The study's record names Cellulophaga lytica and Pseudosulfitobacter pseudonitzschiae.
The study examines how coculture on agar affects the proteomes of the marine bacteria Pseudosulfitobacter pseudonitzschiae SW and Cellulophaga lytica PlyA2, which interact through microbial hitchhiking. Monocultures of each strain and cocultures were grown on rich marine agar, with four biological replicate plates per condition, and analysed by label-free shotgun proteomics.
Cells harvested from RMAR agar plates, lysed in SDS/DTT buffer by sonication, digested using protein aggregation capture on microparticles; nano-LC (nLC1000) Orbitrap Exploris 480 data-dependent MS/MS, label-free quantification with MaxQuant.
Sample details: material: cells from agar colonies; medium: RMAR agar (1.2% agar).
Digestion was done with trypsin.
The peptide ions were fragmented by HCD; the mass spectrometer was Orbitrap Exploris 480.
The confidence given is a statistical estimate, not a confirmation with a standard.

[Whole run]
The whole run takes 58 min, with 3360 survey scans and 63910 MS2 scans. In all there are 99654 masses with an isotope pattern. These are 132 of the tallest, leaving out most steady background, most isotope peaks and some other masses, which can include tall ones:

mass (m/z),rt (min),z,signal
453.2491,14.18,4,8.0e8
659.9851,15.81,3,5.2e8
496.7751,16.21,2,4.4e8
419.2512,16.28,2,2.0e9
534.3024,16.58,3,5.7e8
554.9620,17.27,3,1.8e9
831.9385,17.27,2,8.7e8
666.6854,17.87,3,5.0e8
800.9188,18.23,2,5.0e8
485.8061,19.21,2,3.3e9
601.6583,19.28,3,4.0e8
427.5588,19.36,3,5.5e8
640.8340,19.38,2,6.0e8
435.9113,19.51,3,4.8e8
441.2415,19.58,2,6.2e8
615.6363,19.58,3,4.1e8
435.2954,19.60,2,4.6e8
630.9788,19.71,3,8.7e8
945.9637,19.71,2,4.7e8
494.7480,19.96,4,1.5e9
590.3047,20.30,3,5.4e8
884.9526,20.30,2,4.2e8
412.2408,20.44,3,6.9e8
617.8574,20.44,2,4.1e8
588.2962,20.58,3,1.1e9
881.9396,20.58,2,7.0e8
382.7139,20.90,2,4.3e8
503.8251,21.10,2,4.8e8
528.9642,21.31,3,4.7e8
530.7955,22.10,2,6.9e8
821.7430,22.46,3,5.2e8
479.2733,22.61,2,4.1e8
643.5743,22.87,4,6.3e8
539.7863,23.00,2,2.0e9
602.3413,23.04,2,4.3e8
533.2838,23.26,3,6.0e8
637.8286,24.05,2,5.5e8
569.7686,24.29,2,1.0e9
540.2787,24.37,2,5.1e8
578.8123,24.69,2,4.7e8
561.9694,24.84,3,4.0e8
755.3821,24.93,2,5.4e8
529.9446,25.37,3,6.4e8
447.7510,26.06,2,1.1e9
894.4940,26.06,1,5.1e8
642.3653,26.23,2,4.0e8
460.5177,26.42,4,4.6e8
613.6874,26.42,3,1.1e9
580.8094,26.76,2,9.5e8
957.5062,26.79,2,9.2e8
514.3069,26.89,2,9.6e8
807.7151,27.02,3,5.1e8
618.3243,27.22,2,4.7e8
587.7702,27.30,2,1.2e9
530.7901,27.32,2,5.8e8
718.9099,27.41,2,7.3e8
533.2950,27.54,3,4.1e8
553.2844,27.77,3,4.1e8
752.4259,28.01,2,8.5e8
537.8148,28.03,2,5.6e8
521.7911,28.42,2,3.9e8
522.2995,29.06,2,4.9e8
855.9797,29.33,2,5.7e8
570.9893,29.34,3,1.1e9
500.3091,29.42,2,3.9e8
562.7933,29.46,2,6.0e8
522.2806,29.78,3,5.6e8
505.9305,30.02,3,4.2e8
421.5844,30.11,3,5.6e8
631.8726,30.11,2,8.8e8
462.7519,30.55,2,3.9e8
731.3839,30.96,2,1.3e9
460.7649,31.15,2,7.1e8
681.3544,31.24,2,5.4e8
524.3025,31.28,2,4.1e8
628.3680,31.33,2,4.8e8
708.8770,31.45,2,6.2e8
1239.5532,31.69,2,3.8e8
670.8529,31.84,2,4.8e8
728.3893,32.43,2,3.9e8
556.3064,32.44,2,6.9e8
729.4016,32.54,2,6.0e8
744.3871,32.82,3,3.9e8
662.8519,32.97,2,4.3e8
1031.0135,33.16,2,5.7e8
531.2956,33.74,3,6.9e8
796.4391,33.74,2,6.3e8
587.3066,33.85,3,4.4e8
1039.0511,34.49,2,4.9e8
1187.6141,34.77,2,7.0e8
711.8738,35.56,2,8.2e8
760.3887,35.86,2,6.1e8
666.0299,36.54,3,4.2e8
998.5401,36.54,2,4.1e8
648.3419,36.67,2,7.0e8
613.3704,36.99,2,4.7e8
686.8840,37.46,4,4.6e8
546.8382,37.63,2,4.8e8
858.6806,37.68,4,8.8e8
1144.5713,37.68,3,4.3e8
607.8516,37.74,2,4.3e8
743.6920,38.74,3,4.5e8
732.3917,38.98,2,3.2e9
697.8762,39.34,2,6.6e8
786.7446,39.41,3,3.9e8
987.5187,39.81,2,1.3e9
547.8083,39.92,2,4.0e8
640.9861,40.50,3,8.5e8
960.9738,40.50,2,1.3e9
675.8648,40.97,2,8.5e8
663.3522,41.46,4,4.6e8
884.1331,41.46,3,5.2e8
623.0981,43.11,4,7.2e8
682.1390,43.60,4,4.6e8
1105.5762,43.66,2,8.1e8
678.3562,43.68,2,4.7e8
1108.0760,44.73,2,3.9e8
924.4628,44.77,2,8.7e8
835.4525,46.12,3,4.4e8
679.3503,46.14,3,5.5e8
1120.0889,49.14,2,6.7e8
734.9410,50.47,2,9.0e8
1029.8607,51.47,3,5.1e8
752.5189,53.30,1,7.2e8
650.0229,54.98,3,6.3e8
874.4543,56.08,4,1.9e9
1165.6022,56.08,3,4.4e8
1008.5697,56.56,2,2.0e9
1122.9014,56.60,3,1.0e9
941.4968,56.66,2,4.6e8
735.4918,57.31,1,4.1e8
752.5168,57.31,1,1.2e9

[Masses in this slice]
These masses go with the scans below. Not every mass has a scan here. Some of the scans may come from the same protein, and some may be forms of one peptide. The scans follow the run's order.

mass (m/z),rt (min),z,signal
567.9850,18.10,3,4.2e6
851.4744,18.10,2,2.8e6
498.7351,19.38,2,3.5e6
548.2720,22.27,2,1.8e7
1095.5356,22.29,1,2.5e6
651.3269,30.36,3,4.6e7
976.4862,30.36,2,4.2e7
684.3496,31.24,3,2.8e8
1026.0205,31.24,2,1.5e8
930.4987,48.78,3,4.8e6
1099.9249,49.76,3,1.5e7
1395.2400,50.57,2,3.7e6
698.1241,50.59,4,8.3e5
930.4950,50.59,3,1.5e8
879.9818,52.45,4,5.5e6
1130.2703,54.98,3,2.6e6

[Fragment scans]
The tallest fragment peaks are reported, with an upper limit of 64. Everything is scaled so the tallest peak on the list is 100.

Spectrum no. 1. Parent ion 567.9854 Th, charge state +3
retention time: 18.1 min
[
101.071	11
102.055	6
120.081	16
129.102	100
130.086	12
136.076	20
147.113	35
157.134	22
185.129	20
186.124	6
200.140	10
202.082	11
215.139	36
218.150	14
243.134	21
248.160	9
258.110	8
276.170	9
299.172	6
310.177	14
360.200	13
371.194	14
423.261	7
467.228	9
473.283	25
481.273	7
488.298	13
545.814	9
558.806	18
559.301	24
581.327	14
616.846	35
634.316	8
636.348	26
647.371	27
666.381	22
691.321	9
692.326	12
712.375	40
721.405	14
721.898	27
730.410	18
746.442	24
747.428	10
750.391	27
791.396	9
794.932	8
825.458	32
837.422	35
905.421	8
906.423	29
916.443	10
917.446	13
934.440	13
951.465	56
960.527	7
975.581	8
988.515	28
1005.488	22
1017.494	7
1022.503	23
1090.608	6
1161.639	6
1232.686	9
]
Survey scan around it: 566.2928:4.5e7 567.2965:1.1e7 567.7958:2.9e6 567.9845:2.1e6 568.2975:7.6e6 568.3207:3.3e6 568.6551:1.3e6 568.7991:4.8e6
Ions assigned: 101.07 (imm(Q)); 102.06 (imm(E)); 129.10 (y1-H2O); 130.09 (y1-NH3); 147.11 (y1); 215.14 (a2); 243.13 (b2); 248.16 (y2); 258.11 (int. AAD); 371.19 (b3); 488.30 (y10++); 545.81 (y11++); 581.33 (y12++); 616.85 (y13++); 647.37 (y7); 666.38 (y14++); 721.41 (y15-H2O++); 721.90 (y15-NH3++); 730.41 (y15++); 746.44 (y8); 794.93 (y16++); 975.58 (y10); 1090.61 (y11); 1161.64 (y12); 1232.69 (y13)
Ranking: {"LEQVAADTKVGGATLTK": "high, 99%"}
Protein: Malate dehydrogenase (mdh, F0RGC3)
Likely also present: LANSNYLNAR, 2+, precursor 568.30. Ions: 185.13 (b2); 299.17 (b3); 360.20 (y3); 473.28 (y4); 636.35 (y5); 750.39 (y6); 837.42 (y7); 951.47 (y8); 1022.50 (y9)

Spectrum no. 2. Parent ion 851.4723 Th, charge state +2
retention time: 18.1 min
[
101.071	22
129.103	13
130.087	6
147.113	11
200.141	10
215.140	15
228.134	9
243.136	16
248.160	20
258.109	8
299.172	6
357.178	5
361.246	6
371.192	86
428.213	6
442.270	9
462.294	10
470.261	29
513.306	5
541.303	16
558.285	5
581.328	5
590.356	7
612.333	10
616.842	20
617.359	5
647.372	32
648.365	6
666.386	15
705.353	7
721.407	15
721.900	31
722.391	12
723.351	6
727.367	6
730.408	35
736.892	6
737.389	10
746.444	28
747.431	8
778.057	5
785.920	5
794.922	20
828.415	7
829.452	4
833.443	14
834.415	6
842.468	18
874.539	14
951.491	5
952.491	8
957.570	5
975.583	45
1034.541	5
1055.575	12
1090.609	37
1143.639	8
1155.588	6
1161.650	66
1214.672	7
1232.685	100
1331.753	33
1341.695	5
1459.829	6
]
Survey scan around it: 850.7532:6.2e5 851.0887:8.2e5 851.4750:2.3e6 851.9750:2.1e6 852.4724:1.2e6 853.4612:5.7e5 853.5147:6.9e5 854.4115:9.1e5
The same neutral mass as scan 1, at another charge and at about the same time. The peaks in common include that scan's y11, y12, y12++, y13, y13++, y14++, y15++ and y16++.
Ions assigned: 101.07 (imm(Q)); 129.10 (y1-H2O); 130.09 (y1-NH3); 147.11 (y1); 200.14 (int. QV-CO); 215.14 (a2); 228.13 (int. QV); 243.14 (b2); 248.16 (y2); 258.11 (int. EQ); 299.17 (int. QVA); 357.18 (int. EQV); 361.25 (y3); 371.19 (b3); 428.21 (int. EQVA); 442.27 (a4); 462.29 (y4); 470.26 (b4); 513.31 (a5); 541.30 (b5); 581.33 (y12++); 590.36 (y6); 612.33 (b6); 616.84 (y13++); 647.37 (y7); 666.39 (y14++); 721.41 (y15-H2O++); 721.90 (y15-NH3++); 727.37 (b7); 730.41 (y15++); 746.44 (y8); 785.92 (y16-H2O++); 794.92 (y16++); 828.42 (b8); 842.47 (parent-H2O++); 874.54 (y9); 957.57 (y10-H2O); 975.58 (y10); 1055.58 (b10); 1090.61 (y11); 1143.64 (y12-H2O); 1161.65 (y12); 1214.67 (y13-H2O); 1232.69 (y13); 1331.75 (y14); 1341.70 (b14); 1459.83 (y15)
Ranking: {"LEQVAADTKVGGATLTK": "high, 99%"}
Protein: Malate dehydrogenase (mdh, F0RGC3)

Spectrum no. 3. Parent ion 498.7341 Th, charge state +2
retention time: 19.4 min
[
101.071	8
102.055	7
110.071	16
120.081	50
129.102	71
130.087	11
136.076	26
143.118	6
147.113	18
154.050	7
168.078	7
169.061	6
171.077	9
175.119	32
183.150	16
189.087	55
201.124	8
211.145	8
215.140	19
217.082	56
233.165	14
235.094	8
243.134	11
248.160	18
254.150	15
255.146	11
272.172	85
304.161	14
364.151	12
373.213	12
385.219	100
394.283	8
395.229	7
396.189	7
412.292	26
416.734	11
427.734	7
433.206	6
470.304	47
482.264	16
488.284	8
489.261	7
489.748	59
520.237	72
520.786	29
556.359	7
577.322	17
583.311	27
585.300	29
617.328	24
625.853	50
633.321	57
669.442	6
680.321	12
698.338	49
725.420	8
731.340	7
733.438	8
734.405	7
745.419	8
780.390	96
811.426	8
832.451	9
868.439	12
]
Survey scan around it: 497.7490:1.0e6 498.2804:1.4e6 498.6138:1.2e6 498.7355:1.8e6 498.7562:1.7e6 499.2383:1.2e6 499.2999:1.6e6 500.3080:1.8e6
Ions assigned: 102.06 (imm(E)); 120.08 (imm(F)); 175.12 (y1); 189.09 (a2); 217.08 (b2); 304.16 (y2); 364.15 (b3); 433.21 (y3); 520.24 (y4); 633.32 (y5); 780.39 (y6)
Ranking: {"SEFLSEER": "fairly high, 90%"}
Protein: Malate dehydrogenase (mdh, F0RGC3)

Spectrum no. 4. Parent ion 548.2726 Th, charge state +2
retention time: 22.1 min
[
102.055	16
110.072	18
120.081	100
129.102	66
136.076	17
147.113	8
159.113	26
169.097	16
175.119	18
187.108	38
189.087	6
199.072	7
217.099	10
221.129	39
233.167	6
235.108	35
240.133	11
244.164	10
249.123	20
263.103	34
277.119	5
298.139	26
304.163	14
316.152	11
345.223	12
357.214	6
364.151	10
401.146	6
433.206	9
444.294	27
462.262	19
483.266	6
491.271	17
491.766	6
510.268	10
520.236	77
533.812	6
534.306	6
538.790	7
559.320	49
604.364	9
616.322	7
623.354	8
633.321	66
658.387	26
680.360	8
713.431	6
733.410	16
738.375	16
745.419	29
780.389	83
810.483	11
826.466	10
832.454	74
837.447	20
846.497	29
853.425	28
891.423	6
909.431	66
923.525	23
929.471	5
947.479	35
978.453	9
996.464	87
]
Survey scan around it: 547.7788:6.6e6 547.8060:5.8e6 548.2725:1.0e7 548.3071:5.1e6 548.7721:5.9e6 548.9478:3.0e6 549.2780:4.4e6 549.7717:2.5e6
Relative to scan 3, the neutral mass is about 99.08 Da heavier. Recurring here: that scan's y1, y2, y3, y4, y5 and y6. Moved by the same mass: scan 3's b2 to 316.15 (b3 here).
Ions assigned: 102.06 (imm(E)); 120.08 (imm(F)); 159.11 (a2); 169.10 (b2-H2O); 175.12 (y1); 187.11 (b2); 249.12 (int. EF-CO); 277.12 (int. EF); 298.14 (b3-H2O); 304.16 (y2); 316.15 (b3); 364.15 (int. SEF); 433.21 (y3); 520.24 (y4); 633.32 (y5); 780.39 (y6); 891.42 (y7-H2O); 909.43 (y7); 978.45 (y8-H2O); 996.46 (y8)
Ranking: {"VSEFLSEER": "high, 99%"}
Protein: Malate dehydrogenase (mdh, F0RGC3)
Likely also present: FDSSVDVAVR, 2+, precursor 547.78. Ions: 263.10 (b2); 345.22 (y3); 444.29 (y4); 559.32 (y5); 658.39 (y6); 745.42 (y7); 832.45 (y8); 947.48 (y9)

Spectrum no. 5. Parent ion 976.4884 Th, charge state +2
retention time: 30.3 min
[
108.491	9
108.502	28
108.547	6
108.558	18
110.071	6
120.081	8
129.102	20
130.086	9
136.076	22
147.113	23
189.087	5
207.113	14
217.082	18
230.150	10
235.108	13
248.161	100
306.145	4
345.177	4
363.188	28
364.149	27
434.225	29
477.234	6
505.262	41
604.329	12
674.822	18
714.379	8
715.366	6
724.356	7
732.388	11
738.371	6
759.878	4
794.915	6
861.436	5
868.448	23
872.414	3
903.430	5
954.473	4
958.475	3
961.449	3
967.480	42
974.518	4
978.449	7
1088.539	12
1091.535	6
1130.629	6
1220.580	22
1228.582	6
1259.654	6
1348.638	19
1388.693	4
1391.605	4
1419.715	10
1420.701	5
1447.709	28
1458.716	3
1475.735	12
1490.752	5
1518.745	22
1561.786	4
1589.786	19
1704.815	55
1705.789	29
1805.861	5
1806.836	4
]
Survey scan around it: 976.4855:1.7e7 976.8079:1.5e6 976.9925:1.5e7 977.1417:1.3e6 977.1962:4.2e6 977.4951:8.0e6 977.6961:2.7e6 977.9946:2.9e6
Against scan 3, this peptide measures about 955.51 Da heavier. Recurring here: that scan's b2 and b3. Moved by the same mass: scan 3's y2 to 1259.65 (y11 here), y3 to 1388.69 (y12 here), y4 to 1475.74 (y13 here).
Ions assigned: 120.08 (imm(F)); 129.10 (y1-H2O); 130.09 (y1-NH3); 147.11 (y1); 189.09 (a2); 217.08 (b2); 230.15 (y2-H2O); 248.16 (y2); 345.18 (y3-H2O); 363.19 (y3); 364.15 (b3); 434.23 (y4); 477.23 (b4); 505.26 (y5); 604.33 (y6); 674.82 (b11++); 714.38 (y7-H2O); 715.37 (y7-NH3); 724.36 (b12++); 732.39 (y7); 738.37 (y13++); 759.88 (b13++); 794.92 (y14++); 861.44 (y8); 868.45 (y15++); 903.43 (b16++); 967.48 (parent-H2O++); 974.52 (y9); 978.45 (b8); 1091.54 (b9); 1220.58 (b10); 1259.65 (y11); 1348.64 (b11); 1388.69 (y12); 1419.72 (a12); 1447.71 (b12); 1458.72 (y13-NH3); 1475.74 (y13); 1490.75 (a13); 1518.75 (b13); 1561.79 (a14); 1589.79 (b14); 1704.82 (b15); 1805.86 (b16)
Ranking: {"SEFLSEERLEQVAADTK": "high, 99%"}
Protein: Malate dehydrogenase (mdh, F0RGC3)

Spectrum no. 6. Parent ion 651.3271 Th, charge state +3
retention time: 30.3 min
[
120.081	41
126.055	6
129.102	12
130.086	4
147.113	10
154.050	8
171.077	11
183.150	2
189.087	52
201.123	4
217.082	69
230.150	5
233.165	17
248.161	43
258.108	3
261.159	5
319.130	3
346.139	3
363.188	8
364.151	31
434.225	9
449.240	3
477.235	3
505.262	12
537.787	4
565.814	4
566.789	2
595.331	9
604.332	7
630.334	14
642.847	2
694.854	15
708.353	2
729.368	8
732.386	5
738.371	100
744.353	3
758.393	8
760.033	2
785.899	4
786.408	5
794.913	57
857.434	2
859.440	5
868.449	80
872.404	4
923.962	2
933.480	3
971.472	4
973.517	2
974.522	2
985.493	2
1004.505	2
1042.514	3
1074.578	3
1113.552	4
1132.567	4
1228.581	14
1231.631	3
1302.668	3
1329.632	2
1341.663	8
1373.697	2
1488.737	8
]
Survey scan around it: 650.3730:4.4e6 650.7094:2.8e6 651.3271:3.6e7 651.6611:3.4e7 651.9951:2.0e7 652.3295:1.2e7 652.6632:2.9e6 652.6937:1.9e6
The same neutral mass as scan 5, in a different charge state and at about the same time. Recurring here: that scan's y4, y5, y6, y7, y9, y13++, y14++ and y15++.
Ions assigned: 120.08 (imm(F)); 129.10 (y1-H2O); 130.09 (y1-NH3); 147.11 (y1); 189.09 (a2); 201.12 (int. LS); 217.08 (b2); 230.15 (y2-H2O); 233.17 (int. FL-CO); 248.16 (y2); 258.11 (int. EQ); 261.16 (int. FL); 346.14 (b3-H2O); 363.19 (y3); 364.15 (b3); 434.23 (y4); 449.24 (a4); 477.24 (b4); 505.26 (y5); 565.81 (y10++); 604.33 (y6); 630.33 (y11++); 694.85 (y12++); 729.37 (y13-H2O++); 732.39 (y7); 738.37 (y13++); 794.91 (y14++); 859.44 (y15-H2O++); 868.45 (y15++); 923.96 (y16-H2O++); 974.52 (y9)
Ranking: {"SEFLSEERLEQVAADTK": "high, 99%"}
Protein: Malate dehydrogenase (mdh, F0RGC3)

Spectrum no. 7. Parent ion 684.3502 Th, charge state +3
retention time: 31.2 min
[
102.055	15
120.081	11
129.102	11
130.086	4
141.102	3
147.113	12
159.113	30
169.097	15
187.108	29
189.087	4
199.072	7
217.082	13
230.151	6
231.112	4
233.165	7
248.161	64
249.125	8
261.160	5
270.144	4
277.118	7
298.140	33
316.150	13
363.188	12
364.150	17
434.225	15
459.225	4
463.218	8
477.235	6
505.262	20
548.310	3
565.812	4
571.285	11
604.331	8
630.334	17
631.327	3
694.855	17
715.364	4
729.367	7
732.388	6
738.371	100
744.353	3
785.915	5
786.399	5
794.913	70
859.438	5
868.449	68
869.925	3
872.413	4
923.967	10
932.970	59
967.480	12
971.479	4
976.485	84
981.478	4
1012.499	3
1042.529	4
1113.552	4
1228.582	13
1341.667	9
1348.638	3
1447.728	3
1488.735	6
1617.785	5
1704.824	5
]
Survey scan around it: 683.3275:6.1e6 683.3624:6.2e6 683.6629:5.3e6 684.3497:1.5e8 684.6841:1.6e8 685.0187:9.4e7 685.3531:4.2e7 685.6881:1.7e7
Relative to scan 5, this peptide measures about 99.07 Da heavier. Recurring here: that scan's y3, y4, y5, y6, y7, y13++, y14++ and y15++. Moved by the same mass: that scan's b2 to 316.15 (b3 here), b3 to 463.22 (b4 here).
Ions assigned: 102.06 (imm(E)); 120.08 (imm(F)); 129.10 (y1-H2O); 130.09 (y1-NH3); 147.11 (y1); 159.11 (a2); 169.10 (b2-H2O); 187.11 (b2); 189.09 (int. SE-CO); 199.07 (int. SE-H2O); 217.08 (int. SE); 230.15 (y2-H2O); 233.17 (int. FL-CO); 248.16 (y2); 249.13 (int. EF-CO); 261.16 (int. FL); 277.12 (int. EF); 298.14 (b3-H2O); 316.15 (b3); 363.19 (y3); 364.15 (int. SEF); 434.23 (y4); 463.22 (b4); 477.24 (int. SEFL); 505.26 (y5); 565.81 (y10++); 604.33 (y6); 630.33 (y11++); 694.86 (y12++); 715.36 (y7-NH3); 729.37 (y13-H2O++); 732.39 (y7); 738.37 (y13++); 785.92 (y14-H2O++); 786.40 (y14-NH3++); 794.91 (y14++); 859.44 (y15-H2O++); 868.45 (y15++); 923.97 (y16-H2O++); 932.97 (y16++); 967.48 (y17-H2O++); 976.49 (y17++)
Ranking: {"VSEFLSEERLEQVAADTK": "high, 99%"}
Protein: Malate dehydrogenase (mdh, F0RGC3)

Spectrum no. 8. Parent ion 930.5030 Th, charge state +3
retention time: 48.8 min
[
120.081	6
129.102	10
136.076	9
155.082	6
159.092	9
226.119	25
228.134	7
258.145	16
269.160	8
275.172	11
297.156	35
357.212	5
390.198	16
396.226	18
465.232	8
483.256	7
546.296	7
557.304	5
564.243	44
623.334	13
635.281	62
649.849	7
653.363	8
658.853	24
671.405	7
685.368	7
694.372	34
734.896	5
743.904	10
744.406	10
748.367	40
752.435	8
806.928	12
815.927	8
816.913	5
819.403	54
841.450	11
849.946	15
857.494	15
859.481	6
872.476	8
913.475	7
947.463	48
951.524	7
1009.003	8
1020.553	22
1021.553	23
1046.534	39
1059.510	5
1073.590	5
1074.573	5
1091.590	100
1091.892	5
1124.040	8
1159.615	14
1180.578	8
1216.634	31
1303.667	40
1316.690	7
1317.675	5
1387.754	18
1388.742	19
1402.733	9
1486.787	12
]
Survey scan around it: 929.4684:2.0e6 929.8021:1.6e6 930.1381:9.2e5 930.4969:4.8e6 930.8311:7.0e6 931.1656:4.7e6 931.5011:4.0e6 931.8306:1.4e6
Ions assigned: 129.10 (y1-H2O); 136.08 (imm(Y)); 155.08 (int. PG); 159.09 (imm(W)); 226.12 (int. APG); 228.13 (int. VQ); 258.15 (y2-NH3); 275.17 (y2); 297.16 (int. APGA); 357.21 (int. VSGL); 390.20 (y3); 396.23 (int. PGAAV); 465.23 (y8-H2O++); 483.26 (int. PGAAVS); 546.30 (b10++); 564.24 (y4); 623.33 (b12++); 635.28 (y5); 649.85 (b13-H2O++); 658.85 (b13++); 671.41 (b7); 685.37 (b14-H2O++); 694.37 (b14++); 734.90 (b15-H2O++); 743.90 (b15++); 744.41 (b15++ M+1); 748.37 (y6); 806.93 (b17-H2O++); 815.93 (b17++); 819.40 (y7); 849.95 (y17++); 857.49 (b8); 872.48 (b18++); 947.46 (y8); 1020.55 (b9); 1021.55 (b21++); 1046.53 (y9); 1073.59 (b10-H2O); 1074.57 (b10-NH3); 1091.59 (b10); 1159.62 (y10); 1180.58 (y23-H2O++); 1216.63 (y11); 1303.67 (y12); 1316.69 (b13); 1387.75 (b14); 1402.73 (y13); 1486.79 (b15)
Ranking: {"KLLGTSAWYAPGAAVSGLVQAIAC[+71.0371]DQK": "fairly high, 90%"}
Protein: Malate dehydrogenase (mdh, F0RGC3)

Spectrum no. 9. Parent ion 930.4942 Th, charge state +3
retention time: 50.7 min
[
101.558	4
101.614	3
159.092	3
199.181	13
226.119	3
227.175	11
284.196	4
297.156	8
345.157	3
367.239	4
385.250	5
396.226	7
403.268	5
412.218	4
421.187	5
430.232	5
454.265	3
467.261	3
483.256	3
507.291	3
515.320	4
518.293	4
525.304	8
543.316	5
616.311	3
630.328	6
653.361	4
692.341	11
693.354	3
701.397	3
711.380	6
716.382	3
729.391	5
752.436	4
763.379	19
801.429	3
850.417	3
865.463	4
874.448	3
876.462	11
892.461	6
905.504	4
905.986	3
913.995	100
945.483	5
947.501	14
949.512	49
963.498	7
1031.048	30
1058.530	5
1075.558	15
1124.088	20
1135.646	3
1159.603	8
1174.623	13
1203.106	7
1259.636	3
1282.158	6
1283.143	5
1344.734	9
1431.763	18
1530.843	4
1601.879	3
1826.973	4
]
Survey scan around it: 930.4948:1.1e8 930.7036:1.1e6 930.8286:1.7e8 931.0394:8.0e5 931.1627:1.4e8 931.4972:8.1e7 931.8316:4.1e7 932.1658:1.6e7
Ions assigned: 159.09 (imm(W)); 199.18 (a2); 226.12 (int. APG); 227.18 (b2); 284.20 (b3); 297.16 (int. APGA); 345.16 (int. SAW); 367.24 (b4-H2O); 385.25 (b4); 396.23 (int. PGAAV); 403.27 (y3); 421.19 (int. AWY); 454.27 (b5-H2O); 483.26 (int. PGAAVS); 515.32 (a6); 518.29 (y4); 525.30 (b6-H2O); 543.32 (b6); 692.34 (y5); 701.40 (a7); 711.38 (b7-H2O); 716.38 (y13++); 729.39 (b7); 763.38 (y6); 801.43 (y15++); 865.46 (y17++); 874.45 (b8-H2O); 876.46 (y7); 892.46 (b8); 914.00 (y18++); 945.48 (b9-H2O); 947.50 (y8); 949.51 (y19++); 963.50 (b9); 1031.05 (y20++); 1058.53 (y9-NH3); 1075.56 (y9); 1124.09 (y21++); 1159.60 (y22++); 1174.62 (y10); 1203.11 (y23++); 1259.64 (b13); 1282.16 (y25++); 1344.73 (y12); 1431.76 (y13); 1530.84 (y14); 1601.88 (y15); 1826.97 (y18)
Ranking: {"LLGTSAWYAPGAAVSGLVQAIAC[+71.0371]DQKK": "fairly high, 90%"}
Protein: Malate dehydrogenase (mdh, F0RGC3)

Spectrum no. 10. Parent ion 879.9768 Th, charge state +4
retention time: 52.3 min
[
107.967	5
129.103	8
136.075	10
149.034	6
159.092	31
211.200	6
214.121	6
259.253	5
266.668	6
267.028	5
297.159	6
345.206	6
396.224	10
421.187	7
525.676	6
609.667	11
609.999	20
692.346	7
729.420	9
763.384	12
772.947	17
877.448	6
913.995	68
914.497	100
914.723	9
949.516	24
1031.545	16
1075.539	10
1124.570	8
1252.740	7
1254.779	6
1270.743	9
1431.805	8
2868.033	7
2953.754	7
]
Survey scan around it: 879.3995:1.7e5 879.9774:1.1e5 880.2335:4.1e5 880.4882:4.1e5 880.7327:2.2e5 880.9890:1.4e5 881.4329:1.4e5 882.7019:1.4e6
Compared with scan 9, this peptide measures about 727.42 Da heavier. Recurring here: that scan's y5, y6, y9, y18++ and y19++. Shifted by that mass: that scan's b6 to 1270.74 (b14 here).
Ions assigned: 129.10 (a2); 136.08 (imm(Y)); 159.09 (imm(W)); 214.12 (b3); 297.16 (int. APGA); 396.22 (int. PGAAV); 421.19 (int. AWY); 609.67 (y18+++); 610.00 (y18+++ M+1); 692.35 (y5); 763.38 (y6); 914.00 (y18++); 914.50 (b19-NH3++); 949.52 (y19++); 1075.54 (y9); 1252.74 (b14-H2O); 1270.74 (b14)
Ranking: {"VGGATLTKLLGTSAWYAPGAAVSGLVQAIAC[+71.0371]DQKK": "low, 60%"}
Protein: Malate dehydrogenase (mdh, F0RGC3), if the peptide is right

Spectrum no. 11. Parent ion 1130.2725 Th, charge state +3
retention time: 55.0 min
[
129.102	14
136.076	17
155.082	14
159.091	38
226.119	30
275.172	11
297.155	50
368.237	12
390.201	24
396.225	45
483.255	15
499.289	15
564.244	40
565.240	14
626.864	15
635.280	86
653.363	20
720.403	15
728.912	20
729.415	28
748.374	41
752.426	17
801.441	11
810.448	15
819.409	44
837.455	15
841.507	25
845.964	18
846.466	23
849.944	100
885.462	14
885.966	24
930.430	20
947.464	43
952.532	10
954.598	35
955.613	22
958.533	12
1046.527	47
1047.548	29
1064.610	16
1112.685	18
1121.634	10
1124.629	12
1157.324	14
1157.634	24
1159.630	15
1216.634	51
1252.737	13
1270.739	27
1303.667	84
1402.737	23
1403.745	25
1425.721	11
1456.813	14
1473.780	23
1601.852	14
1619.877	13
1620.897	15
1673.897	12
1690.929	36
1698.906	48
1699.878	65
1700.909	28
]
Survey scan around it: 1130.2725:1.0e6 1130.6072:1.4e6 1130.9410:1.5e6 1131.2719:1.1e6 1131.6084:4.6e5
Against scan 8, the neutral mass is about 599.31 Da heavier. Recurring here: that scan's y7, y8, y9, y10, y11, y12, y13 and y17++. Moved by the same mass, divided by the ion's charge: that scan's b7 to 1270.74 (b14 here), b8 to 1456.81 (b15 here), b9 to 1619.88 (b16 here), b10 to 1690.93 (b17 here), b10++ to 845.96 (b17++ here).
Ions assigned: 129.10 (a2); 136.08 (imm(Y)); 155.08 (int. PG); 159.09 (imm(W)); 226.12 (int. APG); 275.17 (y2); 297.16 (int. APGA); 390.20 (y3); 396.23 (int. PGAAV); 483.26 (int. PGAAVS); 499.29 (b6); 564.24 (y4); 626.86 (b14-H2O++); 635.28 (y5); 720.40 (b15-NH3++); 728.91 (b15++); 729.42 (b15++ M+1); 748.37 (y6); 801.44 (b16-H2O++); 810.45 (b16++); 819.41 (y7); 837.46 (b17-NH3++); 841.51 (b9); 845.96 (b17++); 846.47 (b17++ M+1); 849.94 (y17++); 885.46 (y18++); 885.97 (b18-NH3++); 930.43 (y8-NH3); 947.46 (y8); 954.60 (b10); 958.53 (b20++); 1046.53 (y9); 1112.69 (b12); 1159.63 (y10); 1216.63 (y11); 1252.74 (b14-H2O); 1270.74 (b14); 1303.67 (y12); 1402.74 (y13); 1403.75 (y13 M+1); 1456.81 (b15); 1473.78 (y14); 1601.85 (y16); 1619.88 (b16); 1673.90 (b17-NH3); 1690.93 (b17); 1698.91 (y17)
Ranking: {"VGGATLTKLLGTSAWYAPGAAVSGLVQAIAC[+71.0371]DQK": "fairly high, 90%"}
Protein: Malate dehydrogenase (mdh, F0RGC3)

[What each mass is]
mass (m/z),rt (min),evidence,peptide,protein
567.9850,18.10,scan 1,LEQVAADTKVGGATLTK,mdh
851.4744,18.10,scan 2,LEQVAADTKVGGATLTK,mdh
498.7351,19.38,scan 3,SEFLSEER,mdh
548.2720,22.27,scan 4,VSEFLSEER,mdh
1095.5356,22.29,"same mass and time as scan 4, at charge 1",VSEFLSEER,mdh
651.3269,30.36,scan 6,SEFLSEERLEQVAADTK,mdh
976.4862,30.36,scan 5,SEFLSEERLEQVAADTK,mdh
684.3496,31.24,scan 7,VSEFLSEERLEQVAADTK,mdh
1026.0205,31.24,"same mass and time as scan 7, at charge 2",VSEFLSEERLEQVAADTK,mdh
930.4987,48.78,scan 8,KLLGTSAWYAPGAAVSGLVQAIAC[+71.0371]DQK,mdh
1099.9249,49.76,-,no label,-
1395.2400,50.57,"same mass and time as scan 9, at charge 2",LLGTSAWYAPGAAVSGLVQAIAC[+71.0371]DQKK,mdh
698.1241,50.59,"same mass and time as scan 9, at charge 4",LLGTSAWYAPGAAVSGLVQAIAC[+71.0371]DQKK,mdh
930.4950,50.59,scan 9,LLGTSAWYAPGAAVSGLVQAIAC[+71.0371]DQKK,mdh
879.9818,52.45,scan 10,VGGATLTKLLGTSAWYAPGAAVSGLVQAIAC[+71.0371]DQKK (uncertain),"mdh, if the peptide is right"
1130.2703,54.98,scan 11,VGGATLTKLLGTSAWYAPGAAVSGLVQAIAC[+71.0371]DQK,mdh

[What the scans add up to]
- Scans 1, 2, 3, 4, 5, 6, 7, 8, 9 and 11: 8 peptides of Malate dehydrogenase (mdh, F0RGC3). These scans cover residues 194-246 of its 308 residues. Scan 10 may belong here too.